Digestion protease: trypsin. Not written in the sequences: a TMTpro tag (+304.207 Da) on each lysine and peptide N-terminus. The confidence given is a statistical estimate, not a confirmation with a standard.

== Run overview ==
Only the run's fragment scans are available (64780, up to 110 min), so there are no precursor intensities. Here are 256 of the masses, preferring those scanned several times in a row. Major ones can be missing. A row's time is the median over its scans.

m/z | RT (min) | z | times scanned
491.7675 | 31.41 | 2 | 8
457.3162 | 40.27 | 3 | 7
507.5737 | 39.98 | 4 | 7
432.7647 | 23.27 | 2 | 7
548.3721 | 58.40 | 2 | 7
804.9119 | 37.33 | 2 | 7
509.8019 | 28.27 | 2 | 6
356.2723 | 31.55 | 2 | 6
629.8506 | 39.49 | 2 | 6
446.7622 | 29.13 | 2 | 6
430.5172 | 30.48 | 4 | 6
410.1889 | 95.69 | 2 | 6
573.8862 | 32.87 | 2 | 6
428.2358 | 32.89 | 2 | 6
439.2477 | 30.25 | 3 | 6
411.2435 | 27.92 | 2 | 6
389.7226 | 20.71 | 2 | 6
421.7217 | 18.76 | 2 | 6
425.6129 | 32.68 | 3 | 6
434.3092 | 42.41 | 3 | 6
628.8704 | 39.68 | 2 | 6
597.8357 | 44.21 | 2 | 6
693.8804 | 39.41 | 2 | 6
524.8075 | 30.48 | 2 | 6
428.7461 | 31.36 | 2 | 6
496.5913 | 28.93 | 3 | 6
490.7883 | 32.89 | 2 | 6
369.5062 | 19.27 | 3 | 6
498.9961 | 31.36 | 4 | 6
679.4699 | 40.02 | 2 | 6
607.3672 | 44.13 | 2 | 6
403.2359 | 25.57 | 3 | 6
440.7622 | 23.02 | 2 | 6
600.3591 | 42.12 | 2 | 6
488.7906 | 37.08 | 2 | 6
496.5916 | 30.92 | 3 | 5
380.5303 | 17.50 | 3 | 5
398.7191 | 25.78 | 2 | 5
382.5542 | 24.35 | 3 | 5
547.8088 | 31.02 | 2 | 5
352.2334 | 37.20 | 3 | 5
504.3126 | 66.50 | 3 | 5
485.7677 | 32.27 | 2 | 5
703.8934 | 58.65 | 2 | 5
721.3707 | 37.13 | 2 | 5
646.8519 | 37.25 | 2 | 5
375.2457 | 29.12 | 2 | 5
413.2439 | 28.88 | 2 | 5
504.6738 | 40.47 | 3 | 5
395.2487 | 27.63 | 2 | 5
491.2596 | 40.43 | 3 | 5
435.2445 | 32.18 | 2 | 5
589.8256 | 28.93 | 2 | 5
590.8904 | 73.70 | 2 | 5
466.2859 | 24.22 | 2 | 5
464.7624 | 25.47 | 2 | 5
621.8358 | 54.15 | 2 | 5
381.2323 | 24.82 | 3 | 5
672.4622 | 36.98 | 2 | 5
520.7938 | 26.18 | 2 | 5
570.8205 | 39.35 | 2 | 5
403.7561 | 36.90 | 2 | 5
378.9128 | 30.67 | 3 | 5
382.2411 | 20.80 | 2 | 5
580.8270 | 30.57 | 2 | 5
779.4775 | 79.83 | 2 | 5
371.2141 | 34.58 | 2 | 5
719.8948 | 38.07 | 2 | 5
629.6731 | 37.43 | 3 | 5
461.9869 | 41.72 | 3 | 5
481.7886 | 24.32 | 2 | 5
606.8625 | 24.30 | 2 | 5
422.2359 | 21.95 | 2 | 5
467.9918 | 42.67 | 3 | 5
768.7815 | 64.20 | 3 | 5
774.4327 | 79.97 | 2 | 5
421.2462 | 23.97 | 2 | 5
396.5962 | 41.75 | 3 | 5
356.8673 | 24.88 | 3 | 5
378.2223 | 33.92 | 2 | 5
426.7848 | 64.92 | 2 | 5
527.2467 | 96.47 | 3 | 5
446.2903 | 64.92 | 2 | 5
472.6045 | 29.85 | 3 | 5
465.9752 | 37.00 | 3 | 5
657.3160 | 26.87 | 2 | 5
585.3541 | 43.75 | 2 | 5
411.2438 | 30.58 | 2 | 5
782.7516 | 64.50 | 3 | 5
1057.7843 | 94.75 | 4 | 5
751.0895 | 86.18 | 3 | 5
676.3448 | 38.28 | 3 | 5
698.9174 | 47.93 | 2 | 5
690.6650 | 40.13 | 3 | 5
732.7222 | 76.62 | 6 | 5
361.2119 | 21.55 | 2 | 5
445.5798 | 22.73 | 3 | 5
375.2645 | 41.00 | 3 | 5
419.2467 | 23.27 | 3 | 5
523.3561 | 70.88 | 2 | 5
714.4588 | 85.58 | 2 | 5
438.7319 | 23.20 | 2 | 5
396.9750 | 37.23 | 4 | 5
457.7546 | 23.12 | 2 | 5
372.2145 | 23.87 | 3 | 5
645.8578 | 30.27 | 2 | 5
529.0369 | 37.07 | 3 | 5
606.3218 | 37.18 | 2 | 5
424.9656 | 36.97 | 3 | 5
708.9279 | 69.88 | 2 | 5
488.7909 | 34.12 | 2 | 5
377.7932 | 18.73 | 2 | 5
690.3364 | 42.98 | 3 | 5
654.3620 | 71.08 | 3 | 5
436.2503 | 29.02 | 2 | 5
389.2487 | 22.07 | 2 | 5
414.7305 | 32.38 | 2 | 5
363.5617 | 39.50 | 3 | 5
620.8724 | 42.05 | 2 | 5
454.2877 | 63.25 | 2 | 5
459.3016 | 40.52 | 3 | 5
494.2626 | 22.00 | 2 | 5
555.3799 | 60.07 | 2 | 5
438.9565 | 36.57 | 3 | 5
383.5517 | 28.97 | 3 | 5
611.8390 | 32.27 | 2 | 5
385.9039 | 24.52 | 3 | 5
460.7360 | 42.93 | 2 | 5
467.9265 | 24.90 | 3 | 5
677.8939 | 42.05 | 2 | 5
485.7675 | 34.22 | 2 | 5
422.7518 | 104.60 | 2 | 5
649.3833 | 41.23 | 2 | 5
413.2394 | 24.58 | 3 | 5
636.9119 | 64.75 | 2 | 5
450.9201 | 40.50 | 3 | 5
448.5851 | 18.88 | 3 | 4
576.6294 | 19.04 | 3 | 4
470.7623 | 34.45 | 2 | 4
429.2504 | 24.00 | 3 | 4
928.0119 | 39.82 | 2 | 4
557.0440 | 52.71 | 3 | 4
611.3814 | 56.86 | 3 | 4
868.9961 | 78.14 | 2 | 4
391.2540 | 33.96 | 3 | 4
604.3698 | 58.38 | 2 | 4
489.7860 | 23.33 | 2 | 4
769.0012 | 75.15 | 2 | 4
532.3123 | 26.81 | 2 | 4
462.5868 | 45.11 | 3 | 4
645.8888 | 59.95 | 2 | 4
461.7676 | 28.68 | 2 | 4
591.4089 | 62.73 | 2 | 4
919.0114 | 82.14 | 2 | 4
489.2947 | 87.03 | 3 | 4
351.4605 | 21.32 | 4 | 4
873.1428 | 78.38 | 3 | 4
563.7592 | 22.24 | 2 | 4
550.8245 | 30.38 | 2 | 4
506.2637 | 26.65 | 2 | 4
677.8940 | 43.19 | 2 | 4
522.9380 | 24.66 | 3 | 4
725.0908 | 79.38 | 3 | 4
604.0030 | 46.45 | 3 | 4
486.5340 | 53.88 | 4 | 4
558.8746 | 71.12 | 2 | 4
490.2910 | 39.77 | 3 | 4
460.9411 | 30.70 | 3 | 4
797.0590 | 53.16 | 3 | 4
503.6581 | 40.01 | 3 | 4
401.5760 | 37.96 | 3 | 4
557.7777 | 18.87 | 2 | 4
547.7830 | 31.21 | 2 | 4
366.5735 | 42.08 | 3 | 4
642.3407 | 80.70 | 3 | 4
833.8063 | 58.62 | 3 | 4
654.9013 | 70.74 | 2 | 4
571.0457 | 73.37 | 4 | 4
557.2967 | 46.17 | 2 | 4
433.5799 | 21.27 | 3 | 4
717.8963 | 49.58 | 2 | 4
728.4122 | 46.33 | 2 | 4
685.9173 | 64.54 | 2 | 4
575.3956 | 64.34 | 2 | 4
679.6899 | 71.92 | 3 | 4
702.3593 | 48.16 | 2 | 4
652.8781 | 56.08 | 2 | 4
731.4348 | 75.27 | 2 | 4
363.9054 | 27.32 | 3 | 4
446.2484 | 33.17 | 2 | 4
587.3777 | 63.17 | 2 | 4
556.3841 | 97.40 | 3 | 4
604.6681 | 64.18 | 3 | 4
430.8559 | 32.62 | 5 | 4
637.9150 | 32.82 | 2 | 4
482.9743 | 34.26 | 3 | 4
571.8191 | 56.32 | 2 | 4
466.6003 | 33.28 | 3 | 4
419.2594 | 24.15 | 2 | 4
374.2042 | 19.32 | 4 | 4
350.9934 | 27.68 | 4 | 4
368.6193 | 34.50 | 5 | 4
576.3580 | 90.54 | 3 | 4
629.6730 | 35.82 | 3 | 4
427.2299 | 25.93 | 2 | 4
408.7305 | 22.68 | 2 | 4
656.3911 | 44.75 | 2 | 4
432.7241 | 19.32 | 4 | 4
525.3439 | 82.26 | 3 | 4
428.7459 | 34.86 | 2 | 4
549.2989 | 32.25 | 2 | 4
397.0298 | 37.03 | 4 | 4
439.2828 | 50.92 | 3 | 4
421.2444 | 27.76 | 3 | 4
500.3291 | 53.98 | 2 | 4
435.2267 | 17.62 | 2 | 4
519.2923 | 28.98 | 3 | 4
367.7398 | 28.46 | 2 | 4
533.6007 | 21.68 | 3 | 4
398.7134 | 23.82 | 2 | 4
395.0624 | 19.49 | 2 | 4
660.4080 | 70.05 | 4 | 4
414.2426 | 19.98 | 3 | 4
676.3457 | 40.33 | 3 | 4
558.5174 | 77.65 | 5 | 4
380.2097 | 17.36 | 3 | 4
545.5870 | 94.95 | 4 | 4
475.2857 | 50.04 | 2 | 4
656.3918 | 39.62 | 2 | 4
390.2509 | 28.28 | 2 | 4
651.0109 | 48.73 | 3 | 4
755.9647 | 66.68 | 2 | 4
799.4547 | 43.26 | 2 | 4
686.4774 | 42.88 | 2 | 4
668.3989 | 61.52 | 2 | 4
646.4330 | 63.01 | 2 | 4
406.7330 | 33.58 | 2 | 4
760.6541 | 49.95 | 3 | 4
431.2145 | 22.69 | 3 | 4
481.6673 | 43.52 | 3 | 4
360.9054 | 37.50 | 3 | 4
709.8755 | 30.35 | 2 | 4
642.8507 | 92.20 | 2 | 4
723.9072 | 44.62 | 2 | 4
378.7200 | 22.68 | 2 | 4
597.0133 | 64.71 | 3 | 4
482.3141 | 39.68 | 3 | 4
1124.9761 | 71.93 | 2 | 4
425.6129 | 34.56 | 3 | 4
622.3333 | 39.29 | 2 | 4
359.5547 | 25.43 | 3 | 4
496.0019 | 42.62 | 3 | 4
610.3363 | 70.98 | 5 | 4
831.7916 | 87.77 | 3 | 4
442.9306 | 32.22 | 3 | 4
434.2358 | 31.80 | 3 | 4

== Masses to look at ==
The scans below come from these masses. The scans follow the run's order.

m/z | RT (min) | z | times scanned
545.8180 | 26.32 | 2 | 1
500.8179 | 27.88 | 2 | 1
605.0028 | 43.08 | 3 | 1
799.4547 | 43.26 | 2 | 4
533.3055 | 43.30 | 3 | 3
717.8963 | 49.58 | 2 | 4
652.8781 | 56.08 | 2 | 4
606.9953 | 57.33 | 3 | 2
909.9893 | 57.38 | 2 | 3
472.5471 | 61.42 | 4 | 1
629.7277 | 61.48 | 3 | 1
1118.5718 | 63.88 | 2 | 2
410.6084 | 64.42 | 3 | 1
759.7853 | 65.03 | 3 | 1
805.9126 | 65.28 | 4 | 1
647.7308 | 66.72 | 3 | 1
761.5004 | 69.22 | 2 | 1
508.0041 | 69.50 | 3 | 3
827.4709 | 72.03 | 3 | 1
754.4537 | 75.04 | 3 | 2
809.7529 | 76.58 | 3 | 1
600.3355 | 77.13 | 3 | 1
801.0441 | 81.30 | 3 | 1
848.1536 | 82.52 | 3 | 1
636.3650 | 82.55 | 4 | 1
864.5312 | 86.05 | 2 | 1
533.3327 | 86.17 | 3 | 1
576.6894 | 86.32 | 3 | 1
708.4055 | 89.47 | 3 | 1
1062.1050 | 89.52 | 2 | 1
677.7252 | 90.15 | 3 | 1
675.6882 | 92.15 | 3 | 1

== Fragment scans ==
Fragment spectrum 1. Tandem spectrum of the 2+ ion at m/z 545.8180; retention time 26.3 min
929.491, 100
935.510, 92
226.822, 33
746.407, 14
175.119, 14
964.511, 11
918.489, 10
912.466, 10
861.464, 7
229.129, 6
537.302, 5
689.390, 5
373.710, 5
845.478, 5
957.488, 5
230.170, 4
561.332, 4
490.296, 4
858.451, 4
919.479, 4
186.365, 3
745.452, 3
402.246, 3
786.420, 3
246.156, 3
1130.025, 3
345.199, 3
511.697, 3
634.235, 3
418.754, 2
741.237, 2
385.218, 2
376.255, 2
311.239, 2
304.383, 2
Annotated peaks: 175.119 (y1 +R), 246.156 (y2 +A), 402.246 (y4 +GV), 376.255 (b1 +A), 490.296 (b2 +N), 561.332 (b3 +A), 689.390 (b4 +Q), 746.407 (b5 +G), 845.478 (b6 +V), 229.129 (y2-NH3), 385.218 (y4-NH3), 537.302 (p-NH3(2+))
Peptide call: ANAQGVAR (almost certain)

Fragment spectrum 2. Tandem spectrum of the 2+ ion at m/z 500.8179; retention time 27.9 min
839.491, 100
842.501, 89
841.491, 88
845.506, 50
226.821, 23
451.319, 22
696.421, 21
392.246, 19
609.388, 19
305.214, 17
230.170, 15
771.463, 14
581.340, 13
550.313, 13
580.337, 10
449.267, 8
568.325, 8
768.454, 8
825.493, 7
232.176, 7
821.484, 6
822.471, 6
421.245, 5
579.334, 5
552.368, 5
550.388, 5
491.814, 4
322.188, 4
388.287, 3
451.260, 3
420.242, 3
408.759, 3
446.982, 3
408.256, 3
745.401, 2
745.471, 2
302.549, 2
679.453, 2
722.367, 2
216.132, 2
Annotated peaks: no ion series assigned
Peptide call: no reliable match

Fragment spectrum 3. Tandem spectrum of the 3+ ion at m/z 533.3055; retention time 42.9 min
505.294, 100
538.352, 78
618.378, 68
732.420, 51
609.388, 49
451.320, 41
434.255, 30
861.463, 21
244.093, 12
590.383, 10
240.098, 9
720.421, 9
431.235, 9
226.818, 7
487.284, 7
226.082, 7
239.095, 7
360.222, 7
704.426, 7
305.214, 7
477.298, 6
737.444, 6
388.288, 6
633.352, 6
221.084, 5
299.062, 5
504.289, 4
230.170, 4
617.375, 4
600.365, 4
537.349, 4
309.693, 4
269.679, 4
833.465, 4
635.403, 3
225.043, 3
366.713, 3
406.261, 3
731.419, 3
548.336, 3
Annotated peaks: 451.320 (y1 +K), 538.352 (y2 +S), 269.679 (y2(2+)), 609.388 (y3 +A), 737.444 (y4 +Q), 434.255 (b1 +E), 505.294 (b2 +A), 618.378 (b3 +L), 732.420 (b4 +N), 861.463 (b5 +E), 720.421 (y4-NH3), 360.222 (y4-H2O(2+)), 487.284 (b2-H2O), 600.365 (b3-H2O), 406.261 (a1), 477.298 (a2), 590.383 (a3), 704.426 (a4), 833.465 (a5), 226.082 (int(NE-H2O)), 244.093 (int(NE)), 305.214 (cleaved tag)
Peptide call: EALNEQASK (almost certain)

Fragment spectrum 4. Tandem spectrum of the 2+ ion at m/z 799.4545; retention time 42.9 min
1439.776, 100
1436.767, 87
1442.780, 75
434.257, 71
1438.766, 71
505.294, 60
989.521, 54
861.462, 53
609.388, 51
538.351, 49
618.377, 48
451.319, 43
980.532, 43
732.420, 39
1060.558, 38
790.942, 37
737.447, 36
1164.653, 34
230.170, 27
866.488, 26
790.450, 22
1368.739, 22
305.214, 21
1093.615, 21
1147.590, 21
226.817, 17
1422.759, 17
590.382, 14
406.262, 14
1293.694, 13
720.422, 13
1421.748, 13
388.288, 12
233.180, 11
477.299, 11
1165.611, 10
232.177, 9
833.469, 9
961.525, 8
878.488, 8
The same neutral mass as scan 3, at another charge and at about the same time. Recurring here: that scan's b2, b3, b4, b5, y1, y2, y3 and y4.
Annotated peaks: 451.319 (y1 +K), 538.351 (y2 +S), 609.388 (y3 +A), 737.447 (y4 +Q), 866.488 (y5 +E), 980.532 (y6 +N), 1093.615 (y7 +L), 1164.653 (y8 +A), 434.257 (b1 +E), 505.294 (b2 +A), 618.377 (b3 +L), 732.420 (b4 +N), 861.462 (b5 +E), 989.521 (b6 +Q), 1060.558 (b7 +A), 1147.590 (b8 +S), 720.422 (y4-NH3), 406.262 (a1), 477.299 (a2), 590.382 (a3), 833.469 (a5), 961.525 (a6), 790.450 (p-H2O(2+)), 790.942 (p-NH3(2+)), 305.214 (cleaved tag)
Peptide call: EALNEQASK (almost certain)

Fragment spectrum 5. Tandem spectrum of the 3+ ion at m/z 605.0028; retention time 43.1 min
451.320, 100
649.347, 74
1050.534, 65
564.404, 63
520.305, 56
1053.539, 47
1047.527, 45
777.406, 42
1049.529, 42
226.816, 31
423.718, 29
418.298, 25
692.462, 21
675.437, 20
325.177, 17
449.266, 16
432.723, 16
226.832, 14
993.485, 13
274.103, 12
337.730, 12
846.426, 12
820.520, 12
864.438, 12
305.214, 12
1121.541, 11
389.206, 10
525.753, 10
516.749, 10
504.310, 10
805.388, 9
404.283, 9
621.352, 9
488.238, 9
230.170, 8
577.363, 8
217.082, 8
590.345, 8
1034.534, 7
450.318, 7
Annotated peaks: 451.320 (y1 +K), 564.404 (y2 +L), 692.462 (y3 +Q), 820.520 (y5 +GA), 449.266 (b2 +GS), 520.305 (b3 +A), 649.347 (b4 +E), 777.406 (b5 +Q), 864.438 (b6 +S), 993.485 (b7 +E), 1121.541 (b9 +GA), 675.437 (y3-NH3), 846.426 (b6-H2O), 621.352 (a4), 217.082 (int(SE)), 274.103 (int(SEG)), 305.214 (cleaved tag)
Peptide call: GSAEQSEGAQLK (almost certain)

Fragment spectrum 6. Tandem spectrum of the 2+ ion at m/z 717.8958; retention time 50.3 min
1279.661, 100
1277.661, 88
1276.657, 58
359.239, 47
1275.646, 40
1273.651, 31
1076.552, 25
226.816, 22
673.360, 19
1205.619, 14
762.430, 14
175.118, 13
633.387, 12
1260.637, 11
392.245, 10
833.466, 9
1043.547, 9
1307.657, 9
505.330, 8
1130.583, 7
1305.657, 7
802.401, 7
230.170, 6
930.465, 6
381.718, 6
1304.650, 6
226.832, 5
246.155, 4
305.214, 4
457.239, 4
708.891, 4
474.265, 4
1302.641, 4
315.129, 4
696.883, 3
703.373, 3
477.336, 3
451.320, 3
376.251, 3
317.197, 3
Annotated peaks: 175.118 (y1 +R), 246.155 (y2 +A), 359.239 (y3 +I), 474.265 (y4 +D), 673.360 (y6 +AQ), 802.401 (y7 +E), 930.465 (y8 +Q), 1043.547 (y9 +L), 392.245 (b1 +S), 505.330 (b2 +L), 633.387 (b3 +Q), 762.430 (b4 +E), 833.466 (b5 +A), 1076.552 (b7 +QD), 457.239 (y4-NH3), 477.336 (a2), 708.891 (p-H2O(2+)), 315.129 (int(AQD)), 305.214 (cleaved tag)
Peptide call: SLQEAQDIAR (almost certain)

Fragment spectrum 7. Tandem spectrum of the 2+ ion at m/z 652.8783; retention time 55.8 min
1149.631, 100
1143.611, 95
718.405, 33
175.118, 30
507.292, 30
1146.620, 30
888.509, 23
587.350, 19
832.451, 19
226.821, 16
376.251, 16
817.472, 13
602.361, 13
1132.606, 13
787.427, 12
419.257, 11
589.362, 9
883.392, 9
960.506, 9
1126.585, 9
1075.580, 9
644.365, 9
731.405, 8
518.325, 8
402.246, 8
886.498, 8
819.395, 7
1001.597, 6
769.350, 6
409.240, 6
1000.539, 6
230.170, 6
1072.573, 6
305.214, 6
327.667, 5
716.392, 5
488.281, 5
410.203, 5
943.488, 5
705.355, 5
Annotated peaks: 175.118 (y1 +R), 488.281 (y4 +ALE), 587.350 (y5 +V), 716.392 (y6 +E), 787.427 (y7 +A), 886.498 (y8 +V), 419.257 (b1 +N), 518.325 (b2 +V), 589.362 (b3 +A), 718.405 (b4 +E), 817.472 (b5 +V), 888.509 (b6 +A), 1001.597 (b7 +L), 644.365 (p-NH3(2+)), 305.214 (cleaved tag)
Peptide call: NVAEVALER (almost certain)

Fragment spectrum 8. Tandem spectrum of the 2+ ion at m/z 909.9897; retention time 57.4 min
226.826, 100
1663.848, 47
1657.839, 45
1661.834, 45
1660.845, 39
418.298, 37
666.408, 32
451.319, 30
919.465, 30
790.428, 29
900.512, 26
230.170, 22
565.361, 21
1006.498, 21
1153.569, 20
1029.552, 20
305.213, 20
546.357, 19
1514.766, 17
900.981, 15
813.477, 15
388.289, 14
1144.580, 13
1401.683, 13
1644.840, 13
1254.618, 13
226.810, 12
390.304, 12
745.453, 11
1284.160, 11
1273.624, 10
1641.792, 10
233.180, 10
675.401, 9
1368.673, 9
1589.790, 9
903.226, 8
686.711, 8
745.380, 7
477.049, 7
Annotated peaks: 451.319 (y1 +K), 565.361 (y2 +N), 666.408 (y3 +T), 813.477 (y4 +F), 900.512 (y5 +S), 1029.552 (y6 +E), 1144.580 (y7 +D), 1273.624 (y8 +E), 1401.683 (y9 +Q), 418.298 (b1 +L), 546.357 (b2 +Q), 675.401 (b3 +E), 790.428 (b4 +D), 919.465 (b5 +E), 1006.498 (b6 +S), 1153.569 (b7 +F), 1254.618 (b8 +T), 1368.673 (b9 +N), 390.304 (a1), 900.981 (p-H2O(2+)), 305.213 (cleaved tag)
Peptide call: LQEDESFTNK (almost certain)

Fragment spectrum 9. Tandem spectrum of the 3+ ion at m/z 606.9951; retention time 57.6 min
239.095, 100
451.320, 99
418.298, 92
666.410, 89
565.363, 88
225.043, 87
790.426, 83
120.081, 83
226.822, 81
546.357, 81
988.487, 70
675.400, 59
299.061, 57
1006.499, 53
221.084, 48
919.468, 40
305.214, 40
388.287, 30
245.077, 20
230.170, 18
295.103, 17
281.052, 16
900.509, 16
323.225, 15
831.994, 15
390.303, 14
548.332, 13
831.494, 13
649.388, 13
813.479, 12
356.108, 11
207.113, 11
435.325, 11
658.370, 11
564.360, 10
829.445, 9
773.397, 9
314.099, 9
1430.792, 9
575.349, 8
Same neutral mass as scan 8, at another charge and at about the same time. Recurring here: that scan's b4, b5, b6, y1, y2, y3, y4 and y5.
Annotated peaks: 451.320 (y1 +K), 565.363 (y2 +N), 666.410 (y3 +T), 813.479 (y4 +F), 900.509 (y5 +S), 418.298 (b1 +L), 546.357 (b2 +Q), 675.400 (b3 +E), 790.426 (b4 +D), 919.468 (b5 +E), 1006.499 (b6 +S), 548.332 (y2-NH3), 649.388 (y3-NH3), 658.370 (b3-NH3), 773.397 (b4-NH3), 988.487 (b6-H2O), 390.303 (a1), 245.077 (int(ED)), 120.081 (immonium F), 305.214 (cleaved tag)
Peptide call: LQEDESFTNK (almost certain)

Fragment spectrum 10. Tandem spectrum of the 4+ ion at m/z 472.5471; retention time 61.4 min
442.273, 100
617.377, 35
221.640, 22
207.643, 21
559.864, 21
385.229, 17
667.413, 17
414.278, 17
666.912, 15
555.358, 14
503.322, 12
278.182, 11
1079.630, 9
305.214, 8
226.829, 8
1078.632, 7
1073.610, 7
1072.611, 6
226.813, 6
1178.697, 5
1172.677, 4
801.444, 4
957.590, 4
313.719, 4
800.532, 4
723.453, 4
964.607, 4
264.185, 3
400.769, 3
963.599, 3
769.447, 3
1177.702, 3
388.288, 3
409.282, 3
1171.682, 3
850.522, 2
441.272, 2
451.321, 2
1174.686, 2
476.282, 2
Annotated peaks: 451.321 (y1 +K), 409.282 (y4(2+) +PLR), 503.322 (y6(2+) +ST), 559.864 (y7(2+) +L), 617.377 (y8(2+) +D), 666.912 (y9(2+) +V), 723.453 (y10(2+) +L), 442.273 (b1 +H), 221.640 (b1(2+)), 555.358 (b2 +L), 278.182 (b2(2+)), 769.447 (b4 +VD), 385.229 (b4(2+)), 800.532 (y4-NH3), 400.769 (y4-NH3(2+)), 476.282 (b6-H2O(2+)), 414.278 (a1), 441.272 (int(LVDL)), 305.214 (cleaved tag), 667.413 (y9(2+) iso1)
Peptide call: HLVDLSTPLRK (almost certain)

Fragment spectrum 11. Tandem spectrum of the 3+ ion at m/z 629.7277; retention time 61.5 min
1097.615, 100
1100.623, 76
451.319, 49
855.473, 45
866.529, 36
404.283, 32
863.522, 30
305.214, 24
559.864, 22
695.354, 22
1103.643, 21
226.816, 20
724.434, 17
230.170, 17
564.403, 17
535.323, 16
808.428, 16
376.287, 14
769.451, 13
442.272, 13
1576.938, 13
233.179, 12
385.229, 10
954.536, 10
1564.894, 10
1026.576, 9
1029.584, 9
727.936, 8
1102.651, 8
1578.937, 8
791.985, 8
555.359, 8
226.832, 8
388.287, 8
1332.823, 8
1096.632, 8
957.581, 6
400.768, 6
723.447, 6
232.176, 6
Same neutral mass as scan 10, in a different charge state and at about the same time. Shared peaks include that scan's b1, b2, b4, b4(2+), y1, y7(2+) and y10(2+).
Annotated peaks: 451.319 (y1 +K), 559.864 (y7(2+)), 1332.823 (y9 +VD), 723.447 (y10(2+) +L), 442.272 (b1 +H), 555.359 (b2 +L), 769.451 (b4 +VD), 385.229 (b4(2+)), 400.768 (y4-NH3(2+)), 305.214 (cleaved tag)
Peptide call: HLVDLSTPLRK (highly likely)

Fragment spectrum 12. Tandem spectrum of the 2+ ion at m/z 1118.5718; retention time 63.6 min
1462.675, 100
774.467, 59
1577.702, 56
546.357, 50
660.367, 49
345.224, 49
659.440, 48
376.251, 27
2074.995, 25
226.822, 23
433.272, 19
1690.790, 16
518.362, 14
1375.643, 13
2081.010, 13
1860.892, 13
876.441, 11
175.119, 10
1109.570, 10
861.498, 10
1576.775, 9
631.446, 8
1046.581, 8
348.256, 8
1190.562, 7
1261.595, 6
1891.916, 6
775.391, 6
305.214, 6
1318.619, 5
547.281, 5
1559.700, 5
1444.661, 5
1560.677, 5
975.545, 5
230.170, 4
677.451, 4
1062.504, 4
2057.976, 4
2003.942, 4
Annotated peaks: 175.119 (y1 +R), 345.224 (y3 +AV), 547.281 (y5 +SD), 660.367 (y6 +L), 775.391 (y7 +D), 876.441 (y8 +T), 1062.504 (y10 +GE), 1190.562 (y12 +AG), 1261.595 (y13 +A), 1318.619 (y14 +G), 1375.643 (y15 +G), 1462.675 (y16 +S), 1577.702 (y17 +N[Deamidated]), 1690.790 (y18 +I), 1860.892 (y20 +GL), 376.251 (b1 +A), 433.272 (b2 +G), 546.357 (b3 +L), 659.440 (b4 +I), 774.467 (b5 +N[Deamidated]), 861.498 (b6 +S), 975.545 (b8 +GG), 1046.581 (b9 +A), 1576.775 (b15), 1891.916 (b18 +LSD), 1444.661 (y16-H2O), 1559.700 (y17-H2O), 1560.677 (y17-NH3), 348.256 (a1), 518.362 (a3), 631.446 (a4), 1109.570 (p-H2O(2+)), 305.214 (cleaved tag)
Peptide call: AGLIN[Deamidated]SGGAAGGETDLSDAVR (almost certain)

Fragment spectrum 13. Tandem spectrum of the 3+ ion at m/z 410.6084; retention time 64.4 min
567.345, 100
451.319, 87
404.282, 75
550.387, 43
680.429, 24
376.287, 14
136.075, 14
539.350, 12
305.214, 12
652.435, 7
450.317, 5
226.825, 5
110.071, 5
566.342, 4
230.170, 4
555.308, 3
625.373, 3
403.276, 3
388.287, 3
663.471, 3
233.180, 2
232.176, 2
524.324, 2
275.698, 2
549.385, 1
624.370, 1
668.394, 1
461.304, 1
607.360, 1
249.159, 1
Annotated peaks: no ion series assigned
Peptide call: unknown

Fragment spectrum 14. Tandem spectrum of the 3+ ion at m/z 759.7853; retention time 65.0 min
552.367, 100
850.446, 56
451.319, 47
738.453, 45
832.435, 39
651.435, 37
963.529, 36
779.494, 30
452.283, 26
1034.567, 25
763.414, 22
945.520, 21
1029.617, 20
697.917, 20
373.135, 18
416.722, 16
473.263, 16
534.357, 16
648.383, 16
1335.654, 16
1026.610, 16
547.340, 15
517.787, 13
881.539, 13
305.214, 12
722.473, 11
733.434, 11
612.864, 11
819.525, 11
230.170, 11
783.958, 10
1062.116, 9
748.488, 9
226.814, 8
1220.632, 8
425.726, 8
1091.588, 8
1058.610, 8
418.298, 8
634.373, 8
Annotated peaks: 451.319 (y1 +K), 452.283 (b1 +F), 612.864 (b5(2+)), 648.383 (b6(2+) +A), 697.917 (b7(2+) +V), 733.434 (b8(2+) +A), 783.958 (b9(2+) +T), 534.357 (y2-CH4SO), 748.488 (y4-CH4SO), 819.525 (y5-CH4SO), 738.453 (p-CH4SO(3+)), 305.214 (cleaved tag)
Peptide call: FPNKEAVATIM[Oxidation]K (almost certain)
Looks chimeric with: LESESIAGEDYGAVTK, charge 3, m/z 759.74; its peaks: 547.340 (b2), 552.367 (y2), 634.373 (b3), 651.435 (y3), 722.473 (y4), 763.414 (b4), 779.494 (y5), 850.446 (b5), 963.529 (b6), 1034.567 (b7), 1091.588 (b8), 1220.632 (b9), 1335.654 (b10)

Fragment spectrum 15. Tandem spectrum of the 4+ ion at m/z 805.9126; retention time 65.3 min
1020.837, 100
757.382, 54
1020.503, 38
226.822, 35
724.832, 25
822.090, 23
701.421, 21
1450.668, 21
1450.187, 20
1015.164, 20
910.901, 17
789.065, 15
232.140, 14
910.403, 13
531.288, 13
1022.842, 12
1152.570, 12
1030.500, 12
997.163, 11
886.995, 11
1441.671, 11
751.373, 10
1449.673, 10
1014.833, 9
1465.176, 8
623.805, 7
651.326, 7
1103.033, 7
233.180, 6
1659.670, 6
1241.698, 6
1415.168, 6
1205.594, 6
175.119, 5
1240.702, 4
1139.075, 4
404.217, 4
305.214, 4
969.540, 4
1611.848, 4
Annotated peaks: 175.119 (y1 +R), 232.140 (y2 +G), 531.288 (y5 +GIE), 757.382 (y7 +PE), 969.540 (y9 +LV), 701.421 (y10(2+) +K), 886.995 (y14(2+)), 651.326 (b4), 404.217 (b5(2+) +R), 623.805 (b8(2+) +YFQ[Deamidated]), 724.832 (b10(2+) +SD), 910.403 (b14(2+)), 751.373 (b15(3+) +K), 789.065 (b16(3+) +L), 822.090 (b17(3+) +V), 997.163 (b22(3+)), 305.214 (cleaved tag), 910.901 (b14(2+) iso1)
Peptide call: GSSDRYFQ[Deamidated]SDNAADKLVPEGIEGR (highly likely)

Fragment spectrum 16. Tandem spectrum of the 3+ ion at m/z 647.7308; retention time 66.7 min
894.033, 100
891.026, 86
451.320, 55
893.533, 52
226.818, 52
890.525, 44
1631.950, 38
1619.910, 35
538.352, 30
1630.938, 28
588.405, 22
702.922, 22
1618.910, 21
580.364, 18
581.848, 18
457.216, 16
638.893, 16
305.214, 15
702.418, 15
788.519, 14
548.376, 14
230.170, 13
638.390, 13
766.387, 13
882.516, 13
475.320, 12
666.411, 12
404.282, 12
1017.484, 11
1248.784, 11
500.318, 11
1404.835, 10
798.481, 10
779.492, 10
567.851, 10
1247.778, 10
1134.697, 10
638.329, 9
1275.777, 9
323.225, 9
Annotated peaks: 451.320 (y1 +K), 538.352 (y2 +S), 666.411 (y3 +Q), 779.492 (y4 +L), 475.320 (b2 +GL), 500.318 (b7(2+)), 581.848 (b8(2+) +Y), 1275.777 (b9 +L), 638.390 (b9(2+)), 702.418 (b10(2+) +Q), 798.481 (b5-NH3), 1247.778 (a9), 305.214 (cleaved tag), 638.893 (b9(2+) iso1), 702.922 (b10(2+) iso1), 1248.784 (a9 iso1)
Peptide call: GLRPSLAYLQSK (more likely than not); alternatively GLRPSIAYLQSK (less likely)
The I/L forms fit the peaks equally well.

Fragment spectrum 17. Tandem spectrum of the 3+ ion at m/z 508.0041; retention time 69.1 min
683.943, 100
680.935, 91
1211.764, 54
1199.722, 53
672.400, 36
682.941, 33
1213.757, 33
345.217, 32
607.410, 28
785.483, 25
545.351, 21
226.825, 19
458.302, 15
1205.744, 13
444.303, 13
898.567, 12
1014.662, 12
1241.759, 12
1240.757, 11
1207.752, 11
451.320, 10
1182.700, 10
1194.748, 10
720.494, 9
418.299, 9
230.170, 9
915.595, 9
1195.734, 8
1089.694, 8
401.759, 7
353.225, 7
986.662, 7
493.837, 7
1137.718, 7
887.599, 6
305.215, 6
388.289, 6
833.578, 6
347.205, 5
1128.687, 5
Annotated peaks: 451.320 (y1 +K), 607.410 (y3 +VG), 720.494 (y4 +L), 833.578 (y5 +I), 418.299 (b1 +L), 345.217 (b3(2+) +RD), 401.759 (b4(2+) +I), 915.595 (b5 +L), 458.302 (b5(2+)), 1014.662 (b6 +V), 672.400 (b3-NH3), 785.483 (b4-NH3), 898.567 (b5-NH3), 887.599 (a5), 986.662 (a6), 305.215 (cleaved tag)
Peptide call: LRDILVGK (almost certain)

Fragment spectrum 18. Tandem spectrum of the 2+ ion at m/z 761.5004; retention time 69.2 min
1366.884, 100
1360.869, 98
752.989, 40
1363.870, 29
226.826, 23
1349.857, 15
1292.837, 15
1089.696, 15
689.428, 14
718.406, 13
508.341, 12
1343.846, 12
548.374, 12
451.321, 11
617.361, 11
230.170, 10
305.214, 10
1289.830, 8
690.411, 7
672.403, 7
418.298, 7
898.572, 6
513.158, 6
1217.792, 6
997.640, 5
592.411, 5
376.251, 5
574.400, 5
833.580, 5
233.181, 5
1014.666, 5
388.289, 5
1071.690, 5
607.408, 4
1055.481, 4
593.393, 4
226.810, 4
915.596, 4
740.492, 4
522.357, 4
The same neutral mass as scan 17, at another charge and at about the same time. Recurring here: that scan's b1, b5, b6, y1, y3 and y5.
Annotated peaks: 451.321 (y1 +K), 508.341 (y2 +G), 607.408 (y3 +V), 833.580 (y5 +IL), 418.298 (b1 +L), 574.400 (b2 +R), 689.428 (b3 +D), 915.596 (b5 +IL), 1014.666 (b6 +V), 1071.690 (b7 +G), 672.403 (b3-NH3), 898.572 (b5-NH3), 997.640 (b6-NH3), 752.989 (p-NH3(2+)), 305.214 (cleaved tag)
Peptide call: LRDILVGK (almost certain)

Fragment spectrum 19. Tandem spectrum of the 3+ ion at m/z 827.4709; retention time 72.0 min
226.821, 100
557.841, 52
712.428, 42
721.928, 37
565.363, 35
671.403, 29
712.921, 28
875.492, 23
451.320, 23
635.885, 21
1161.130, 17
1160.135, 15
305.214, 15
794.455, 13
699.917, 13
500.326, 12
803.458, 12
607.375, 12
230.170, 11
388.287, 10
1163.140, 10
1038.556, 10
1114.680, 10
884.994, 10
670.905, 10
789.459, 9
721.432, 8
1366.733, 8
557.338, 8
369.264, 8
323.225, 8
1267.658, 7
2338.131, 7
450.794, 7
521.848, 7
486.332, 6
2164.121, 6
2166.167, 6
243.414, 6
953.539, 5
Annotated peaks: 451.320 (y1 +K), 565.363 (y2 +N), 712.428 (y3 +F), 875.492 (y4 +Y), 1038.556 (y5 +Y), 1267.658 (y8 +GAT), 1366.733 (y9 +V), 369.264 (b1(2+) +K), 450.794 (b2(2+) +Y), 500.326 (b3(2+) +V), 1114.680 (b4 +D), 557.841 (b4(2+)), 607.375 (b5(2+) +V), 635.885 (b6(2+) +G), 671.403 (b7(2+) +A), 721.928 (b8(2+) +T), 803.458 (b9(2+) +Y), 884.994 (b10(2+) +Y), 712.921 (b8-H2O(2+)), 794.455 (b9-H2O(2+)), 305.214 (cleaved tag)
Peptide call: KYVDVGATYYFNK (almost certain)

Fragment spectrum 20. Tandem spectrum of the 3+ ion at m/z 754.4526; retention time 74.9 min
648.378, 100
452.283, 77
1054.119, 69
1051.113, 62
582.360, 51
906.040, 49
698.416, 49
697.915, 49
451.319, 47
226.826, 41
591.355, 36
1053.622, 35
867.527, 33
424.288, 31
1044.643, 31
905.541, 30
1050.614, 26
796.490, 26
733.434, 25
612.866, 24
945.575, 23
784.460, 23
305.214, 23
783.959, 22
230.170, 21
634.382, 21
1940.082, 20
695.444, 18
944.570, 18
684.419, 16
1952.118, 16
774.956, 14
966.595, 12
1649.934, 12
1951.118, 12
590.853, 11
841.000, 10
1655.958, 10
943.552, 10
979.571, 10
Relative to scan 14, this peptide measures about 16.00 Da lighter. The peaks in common include that scan's b1, b5(2+), b6(2+), b7(2+), b8(2+), b9(2+) and y1.
Annotated peaks: 451.319 (y1 +K), 582.360 (y2 +M), 695.444 (y3 +I), 796.490 (y4 +T), 867.527 (y5 +A), 966.595 (y6 +V), 905.541 (y11(2+)), 452.283 (b1 +F), 612.866 (b5(2+)), 648.378 (b6(2+) +A), 697.915 (b7(2+) +V), 733.434 (b8(2+) +A), 783.959 (b9(2+) +T), 774.956 (b9-H2O(2+)), 424.288 (a1), 943.552 (int(PNKEAV)), 305.214 (cleaved tag), 698.416 (b7(2+) iso1), 784.460 (b9(2+) iso1), 906.040 (y11(2+) iso1)
Peptide call: FPNKEAVATIMK (almost certain)

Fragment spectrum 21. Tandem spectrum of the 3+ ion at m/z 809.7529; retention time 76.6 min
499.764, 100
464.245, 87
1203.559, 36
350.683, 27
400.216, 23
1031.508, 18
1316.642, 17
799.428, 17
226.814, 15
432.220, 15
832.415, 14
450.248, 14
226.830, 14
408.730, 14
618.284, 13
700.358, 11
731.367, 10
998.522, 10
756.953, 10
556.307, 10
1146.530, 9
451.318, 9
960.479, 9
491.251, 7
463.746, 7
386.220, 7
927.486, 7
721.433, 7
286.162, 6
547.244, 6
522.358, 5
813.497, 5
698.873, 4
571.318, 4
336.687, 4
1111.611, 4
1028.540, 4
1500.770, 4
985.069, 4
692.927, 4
Annotated peaks: 432.220 (y3 +QER), 547.244 (y4 +D), 618.284 (y5 +A), 731.367 (y6 +I), 832.415 (y7 +T), 960.479 (y8 +Q), 1031.508 (y9 +A), 1146.530 (y10 +D), 1203.559 (y11 +G), 1316.642 (y12 +L), 1500.770 (y14 +AL), 571.318 (b2 +HE), 286.162 (b2(2+)), 700.358 (b3 +E), 350.683 (b3(2+)), 799.428 (b4 +V), 400.216 (b4(2+)), 927.486 (b5 +Q), 464.245 (b5(2+)), 998.522 (b6 +A), 499.764 (b6(2+)), 1111.611 (b7 +L), 556.307 (b7(2+)), 698.873 (b10(2+) +LGD), 491.251 (b6-NH3(2+))
Peptide call: HEEVQALLGDAQTIADQER (almost certain)

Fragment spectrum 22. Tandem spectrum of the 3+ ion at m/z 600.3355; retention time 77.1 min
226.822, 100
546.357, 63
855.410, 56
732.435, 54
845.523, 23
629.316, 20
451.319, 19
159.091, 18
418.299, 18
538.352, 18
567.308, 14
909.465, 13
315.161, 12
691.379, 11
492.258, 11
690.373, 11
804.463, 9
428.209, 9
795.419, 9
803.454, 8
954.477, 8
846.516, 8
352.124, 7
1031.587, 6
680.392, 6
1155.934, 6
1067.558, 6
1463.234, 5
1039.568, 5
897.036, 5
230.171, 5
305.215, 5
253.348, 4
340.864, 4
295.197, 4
Annotated peaks: 492.258 (y4), 629.316 (y5 +H), 315.161 (y5(2+)), 855.410 (y7 +PE), 428.209 (y7(2+)), 954.477 (y8 +V), 1067.558 (y9 +L), 418.299 (b1 +L), 546.357 (b2 +Q), 732.435 (b3 +W), 845.523 (b4 +L), 159.091 (immonium W), 305.215 (cleaved tag)
Peptide call: LQWLVPEHGPYR (almost certain)

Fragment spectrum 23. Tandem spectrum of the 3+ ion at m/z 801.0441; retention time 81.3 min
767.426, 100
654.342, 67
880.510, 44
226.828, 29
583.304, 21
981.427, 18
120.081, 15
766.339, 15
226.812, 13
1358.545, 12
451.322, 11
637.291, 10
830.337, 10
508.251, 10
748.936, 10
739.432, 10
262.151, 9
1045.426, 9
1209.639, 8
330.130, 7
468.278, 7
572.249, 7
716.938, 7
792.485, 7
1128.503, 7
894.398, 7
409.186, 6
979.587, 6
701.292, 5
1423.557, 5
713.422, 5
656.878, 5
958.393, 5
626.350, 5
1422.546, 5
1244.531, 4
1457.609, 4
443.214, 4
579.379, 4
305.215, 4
Annotated peaks: 262.151 (y2 +SR), 409.186 (y3 +M[Oxidation]), 572.249 (y4 +Y), 701.292 (y5 +E), 830.337 (y6 +E), 958.393 (y7 +Q), 1045.426 (y8 +S), 1422.546 (y11 +DDF), 468.278 (b1 +Y), 583.304 (b2 +D), 654.342 (b3 +A), 767.426 (b4 +I), 880.510 (b5 +L), 979.587 (b6 +V), 1209.639 (b8 +DD), 508.251 (y4-CH4SO), 637.291 (y5-CH4SO), 766.339 (y6-CH4SO), 894.398 (y7-CH4SO), 981.427 (y8-CH4SO), 1128.503 (y9-CH4SO), 1358.545 (y11-CH4SO), 1457.609 (y12-CH4SO), 626.350 (a3), 739.432 (a4), 330.130 (int(VDD)), 443.214 (int(LVDD)), 120.081 (immonium F), 305.215 (cleaved tag), 1423.557 (y11 iso1)
Peptide call: YDAILVDDFSQEEYM[Oxidation]SR (almost certain)

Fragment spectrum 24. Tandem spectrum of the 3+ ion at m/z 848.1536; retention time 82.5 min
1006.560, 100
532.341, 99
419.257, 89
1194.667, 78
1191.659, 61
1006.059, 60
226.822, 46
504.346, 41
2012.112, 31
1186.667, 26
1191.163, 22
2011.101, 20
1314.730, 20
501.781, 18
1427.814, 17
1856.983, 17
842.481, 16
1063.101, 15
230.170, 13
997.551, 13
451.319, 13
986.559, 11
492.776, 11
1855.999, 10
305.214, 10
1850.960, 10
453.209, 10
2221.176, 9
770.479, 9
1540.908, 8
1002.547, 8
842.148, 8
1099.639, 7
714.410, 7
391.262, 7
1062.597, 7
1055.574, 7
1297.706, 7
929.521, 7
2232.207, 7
Annotated peaks: 451.319 (y1 +K), 770.479 (y3 +YR), 986.559 (y5 +SE), 1099.639 (y6 +L), 1186.667 (y7 +S), 1314.730 (y8 +Q), 1427.814 (y9 +L), 714.410 (y9(2+)), 1540.908 (y10 +L), 2011.101 (y15), 1006.059 (y15(2+)), 1062.597 (y16(2+) +I), 419.257 (b1 +N), 532.341 (b2 +I), 1002.547 (b7), 1297.706 (y8-NH3), 997.551 (y15-NH3(2+)), 391.262 (a1), 504.346 (a2), 842.148 (p-H2O(3+)), 842.481 (p-NH3(3+)), 305.214 (cleaved tag), 1006.560 (y15(2+) iso1), 1063.101 (y16(2+) iso1), 2012.112 (y15 iso1)
Peptide call: NIPGTNTLLQSLSEYRK (almost certain)

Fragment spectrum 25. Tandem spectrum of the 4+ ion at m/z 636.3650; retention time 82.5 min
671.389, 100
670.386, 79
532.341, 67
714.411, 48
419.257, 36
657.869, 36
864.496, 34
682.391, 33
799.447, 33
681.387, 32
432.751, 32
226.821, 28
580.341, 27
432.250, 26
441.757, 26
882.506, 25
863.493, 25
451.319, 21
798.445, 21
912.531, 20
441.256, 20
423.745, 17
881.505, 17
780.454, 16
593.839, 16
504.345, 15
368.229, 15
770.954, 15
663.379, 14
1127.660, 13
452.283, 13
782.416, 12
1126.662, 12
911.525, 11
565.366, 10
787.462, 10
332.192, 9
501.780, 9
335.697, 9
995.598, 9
The same neutral mass as scan 24, at another charge and at about the same time. Shared peaks include that scan's b1, b2, y1 and y9(2+).
Annotated peaks: 451.319 (y1 +K), 593.839 (y7(2+)), 657.869 (y8(2+) +Q), 714.411 (y9(2+) +L), 770.954 (y10(2+) +L), 419.257 (b1 +N), 532.341 (b2 +I), 787.462 (b5 +PGT), 882.506 (y4-NH3), 441.757 (y4-NH3(2+)), 504.345 (a2)
Peptide call: NIPGTNTLLQSLSEYRK (almost certain)

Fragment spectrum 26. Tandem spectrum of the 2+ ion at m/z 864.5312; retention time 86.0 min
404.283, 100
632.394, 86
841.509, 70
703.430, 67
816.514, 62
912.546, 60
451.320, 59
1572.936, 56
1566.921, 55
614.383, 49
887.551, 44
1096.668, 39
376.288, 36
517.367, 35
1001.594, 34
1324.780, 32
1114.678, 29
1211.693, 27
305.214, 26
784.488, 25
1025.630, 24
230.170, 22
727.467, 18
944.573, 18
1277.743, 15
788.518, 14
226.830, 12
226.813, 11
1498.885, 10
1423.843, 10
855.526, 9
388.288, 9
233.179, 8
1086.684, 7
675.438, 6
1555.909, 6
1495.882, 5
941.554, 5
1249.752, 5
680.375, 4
Annotated peaks: 451.320 (y1 +K), 614.383 (y2 +Y), 727.467 (y3 +L), 784.488 (y4 +G), 841.509 (y5 +G), 912.546 (y6 +A), 1025.630 (y7 +L), 1096.668 (y8 +A), 1211.693 (y9 +D), 1324.780 (y10 +I), 404.283 (b1 +V), 517.367 (b2 +I), 632.394 (b3 +D), 703.430 (b4 +A), 816.514 (b5 +L), 887.551 (b6 +A), 944.573 (b7 +G), 1001.594 (b8 +G), 1114.678 (b9 +L), 1277.743 (b10 +Y), 376.288 (a1), 675.438 (a4), 788.518 (a5), 1086.684 (a9), 1249.752 (a10), 855.526 (p-H2O(2+)), 305.214 (cleaved tag)
Peptide call: VIDALAGGLYK (almost certain)

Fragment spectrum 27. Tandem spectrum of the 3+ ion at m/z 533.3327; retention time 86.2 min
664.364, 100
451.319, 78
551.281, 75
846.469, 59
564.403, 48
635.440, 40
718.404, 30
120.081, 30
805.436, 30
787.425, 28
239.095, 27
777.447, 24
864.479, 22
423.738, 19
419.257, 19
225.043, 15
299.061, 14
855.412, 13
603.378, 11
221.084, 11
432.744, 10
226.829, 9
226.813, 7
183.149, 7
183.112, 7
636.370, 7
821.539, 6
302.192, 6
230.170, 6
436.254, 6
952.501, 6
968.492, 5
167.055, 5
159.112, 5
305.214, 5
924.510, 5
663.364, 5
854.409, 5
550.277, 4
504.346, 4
Annotated peaks: 451.319 (y1 +K), 564.403 (y2 +L), 635.440 (y3 +A), 821.539 (y5 +SV), 436.254 (b1 +M), 551.281 (b2 +D), 664.364 (b3 +I), 777.447 (b4 +I), 864.479 (b5 +S), 846.469 (b5-H2O), 636.370 (a3), 305.214 (cleaved tag)
Peptide call: MDIISVALK (almost certain)

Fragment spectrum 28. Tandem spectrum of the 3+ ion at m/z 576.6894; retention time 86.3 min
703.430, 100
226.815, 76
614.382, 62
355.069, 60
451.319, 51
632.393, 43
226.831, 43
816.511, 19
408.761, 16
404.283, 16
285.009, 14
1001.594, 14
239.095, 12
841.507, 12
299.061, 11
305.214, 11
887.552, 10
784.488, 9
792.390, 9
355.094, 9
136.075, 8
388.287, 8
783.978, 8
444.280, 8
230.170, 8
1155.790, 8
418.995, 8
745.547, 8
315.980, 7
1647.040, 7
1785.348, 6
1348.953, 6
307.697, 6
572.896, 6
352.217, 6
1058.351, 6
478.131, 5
The same neutral mass as scan 26, in a different charge state and at about the same time. Recurring here: that scan's b4, b5, b6, b8, y1, y2, y4 and y5.
Annotated peaks: 451.319 (y1 +K), 614.382 (y2 +Y), 307.697 (y2(2+)), 784.488 (y4 +GL), 841.507 (y5 +G), 404.283 (b1 +V), 632.393 (b3 +ID), 703.430 (b4 +A), 816.511 (b5 +L), 887.552 (b6 +A), 1001.594 (b8 +GG), 136.075 (immonium Y), 305.214 (cleaved tag)
Peptide call: VIDALAGGLYK (almost certain)

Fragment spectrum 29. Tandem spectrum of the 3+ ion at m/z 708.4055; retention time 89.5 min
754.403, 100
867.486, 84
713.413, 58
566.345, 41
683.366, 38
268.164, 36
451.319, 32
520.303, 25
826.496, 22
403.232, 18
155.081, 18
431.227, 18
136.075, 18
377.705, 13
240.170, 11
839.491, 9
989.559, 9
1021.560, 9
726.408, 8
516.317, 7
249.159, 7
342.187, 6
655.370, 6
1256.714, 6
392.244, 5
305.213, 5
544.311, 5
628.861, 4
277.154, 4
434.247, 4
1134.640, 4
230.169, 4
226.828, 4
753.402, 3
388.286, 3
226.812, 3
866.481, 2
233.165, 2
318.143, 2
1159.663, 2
Annotated peaks: 451.319 (y1 +K), 566.345 (y2 +D), 713.413 (y3 +F), 826.496 (y4 +L), 989.559 (y5 +Y), 1159.663 (y7 +GL), 1256.714 (y8 +P), 628.861 (y8(2+)), 866.481 (y12(2+)), 392.244 (b1 +S), 520.303 (b2 +Q), 683.366 (b3 +Y), 754.403 (b4 +A), 867.486 (b5 +I), 1021.560 (b7 +PG), 1134.640 (b8 +L), 655.370 (a3), 726.408 (a4), 839.491 (a5), 155.081 (int(PG)), 249.159 (int(LY-CO)), 268.164 (int(IPG)), 277.154 (int(LY)), 431.227 (int(PGLY)), 544.311 (int(PGLYL)), 136.075 (immonium Y), 305.213 (cleaved tag)
Peptide call: SQYAIPGLYLFDK (almost certain)

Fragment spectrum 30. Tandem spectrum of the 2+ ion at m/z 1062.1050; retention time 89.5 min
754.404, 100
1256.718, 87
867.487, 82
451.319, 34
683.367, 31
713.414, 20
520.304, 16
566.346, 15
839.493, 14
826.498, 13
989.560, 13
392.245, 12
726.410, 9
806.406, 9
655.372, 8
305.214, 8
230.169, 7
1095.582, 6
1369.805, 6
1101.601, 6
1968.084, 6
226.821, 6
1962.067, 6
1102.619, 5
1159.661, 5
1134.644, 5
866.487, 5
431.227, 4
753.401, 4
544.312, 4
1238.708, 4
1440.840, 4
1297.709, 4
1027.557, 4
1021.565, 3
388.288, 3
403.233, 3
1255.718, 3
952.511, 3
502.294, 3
Same neutral mass as scan 29, in a different charge state and at about the same time. The peaks in common include that scan's y1, y2, y3, y4, y5, y7, y8 and y12(2+).
Annotated peaks: 451.319 (y1 +K), 566.346 (y2 +D), 713.414 (y3 +F), 826.498 (y4 +L), 989.560 (y5 +Y), 1159.661 (y7 +GL), 1256.718 (y8 +P), 1369.805 (y9 +I), 1440.840 (y10 +A), 866.487 (y12(2+) +QY), 392.245 (b1 +S), 520.304 (b2 +Q), 683.367 (b3 +Y), 754.404 (b4 +A), 867.487 (b5 +I), 1021.565 (b7 +PG), 1134.644 (b8 +L), 1297.709 (b9 +Y), 1238.708 (y8-H2O), 502.294 (b2-H2O), 655.372 (a3), 726.410 (a4), 839.493 (a5), 431.227 (int(PGLY)), 544.312 (int(PGLYL)), 305.214 (cleaved tag)
Peptide call: SQYAIPGLYLFDK (almost certain)

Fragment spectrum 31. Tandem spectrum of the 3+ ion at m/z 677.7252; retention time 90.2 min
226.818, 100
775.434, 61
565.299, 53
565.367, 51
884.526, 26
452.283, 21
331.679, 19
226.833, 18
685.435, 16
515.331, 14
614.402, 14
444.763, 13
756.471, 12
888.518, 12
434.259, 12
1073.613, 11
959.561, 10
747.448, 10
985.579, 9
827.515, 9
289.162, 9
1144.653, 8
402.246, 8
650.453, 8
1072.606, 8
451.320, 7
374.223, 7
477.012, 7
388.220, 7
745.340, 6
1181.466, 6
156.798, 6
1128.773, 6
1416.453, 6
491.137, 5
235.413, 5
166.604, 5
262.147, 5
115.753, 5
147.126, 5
Annotated peaks: 289.162 (y3 +GGR), 402.246 (y4 +L), 515.331 (y5 +L), 614.402 (y6 +V), 685.435 (y7 +A), 756.471 (y8 +A), 827.515 (y9 +A), 884.526 (y10 +G), 985.579 (y11 +T), 1072.606 (y12 +S), 434.259 (b1 +E), 565.299 (b2 +M), 775.434 (b4 +PI), 888.518 (b5 +L), 959.561 (b6 +A)
Peptide call: EMPILASTGAAAVLLGGR (almost certain)

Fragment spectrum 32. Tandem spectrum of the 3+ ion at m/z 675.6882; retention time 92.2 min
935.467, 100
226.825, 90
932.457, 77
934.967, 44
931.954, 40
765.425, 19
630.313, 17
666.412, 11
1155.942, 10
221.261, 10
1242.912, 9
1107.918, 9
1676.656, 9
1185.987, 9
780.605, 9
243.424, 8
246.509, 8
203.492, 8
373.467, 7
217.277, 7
Annotated peaks: no ion series assigned
Peptide call: no reliable match

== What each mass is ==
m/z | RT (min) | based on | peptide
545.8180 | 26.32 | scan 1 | ANAQGVAR
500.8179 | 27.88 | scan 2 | unknown
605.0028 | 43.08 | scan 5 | GSAEQSEGAQLK
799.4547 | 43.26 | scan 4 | EALNEQASK
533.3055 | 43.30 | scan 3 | EALNEQASK
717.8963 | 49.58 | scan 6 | SLQEAQDIAR
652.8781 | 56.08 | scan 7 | NVAEVALER
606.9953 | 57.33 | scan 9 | LQEDESFTNK
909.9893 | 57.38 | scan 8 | LQEDESFTNK
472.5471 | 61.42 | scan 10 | HLVDLSTPLRK
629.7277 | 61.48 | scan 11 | HLVDLSTPLRK
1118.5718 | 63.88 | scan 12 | AGLIN[Deamidated]SGGAAGGETDLSDAVR
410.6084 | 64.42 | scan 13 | unknown
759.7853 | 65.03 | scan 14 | FPNKEAVATIM[Oxidation]K
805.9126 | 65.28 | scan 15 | GSSDRYFQ[Deamidated]SDNAADKLVPEGIEGR
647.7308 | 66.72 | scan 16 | GLRPSLAYLQSK (I or L uncertain)
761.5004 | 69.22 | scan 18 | LRDILVGK
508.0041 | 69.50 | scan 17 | LRDILVGK
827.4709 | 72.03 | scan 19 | KYVDVGATYYFNK
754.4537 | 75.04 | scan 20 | FPNKEAVATIMK
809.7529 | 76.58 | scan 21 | HEEVQALLGDAQTIADQER
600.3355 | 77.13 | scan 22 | LQWLVPEHGPYR
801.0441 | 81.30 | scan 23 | YDAILVDDFSQEEYM[Oxidation]SR
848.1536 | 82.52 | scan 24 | NIPGTNTLLQSLSEYRK
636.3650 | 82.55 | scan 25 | NIPGTNTLLQSLSEYRK
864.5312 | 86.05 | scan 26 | VIDALAGGLYK
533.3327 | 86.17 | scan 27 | MDIISVALK
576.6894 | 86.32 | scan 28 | VIDALAGGLYK
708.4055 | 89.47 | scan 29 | SQYAIPGLYLFDK
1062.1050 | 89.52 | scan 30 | SQYAIPGLYLFDK
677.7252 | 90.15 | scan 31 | EMPILASTGAAAVLLGGR
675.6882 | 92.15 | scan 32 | unknown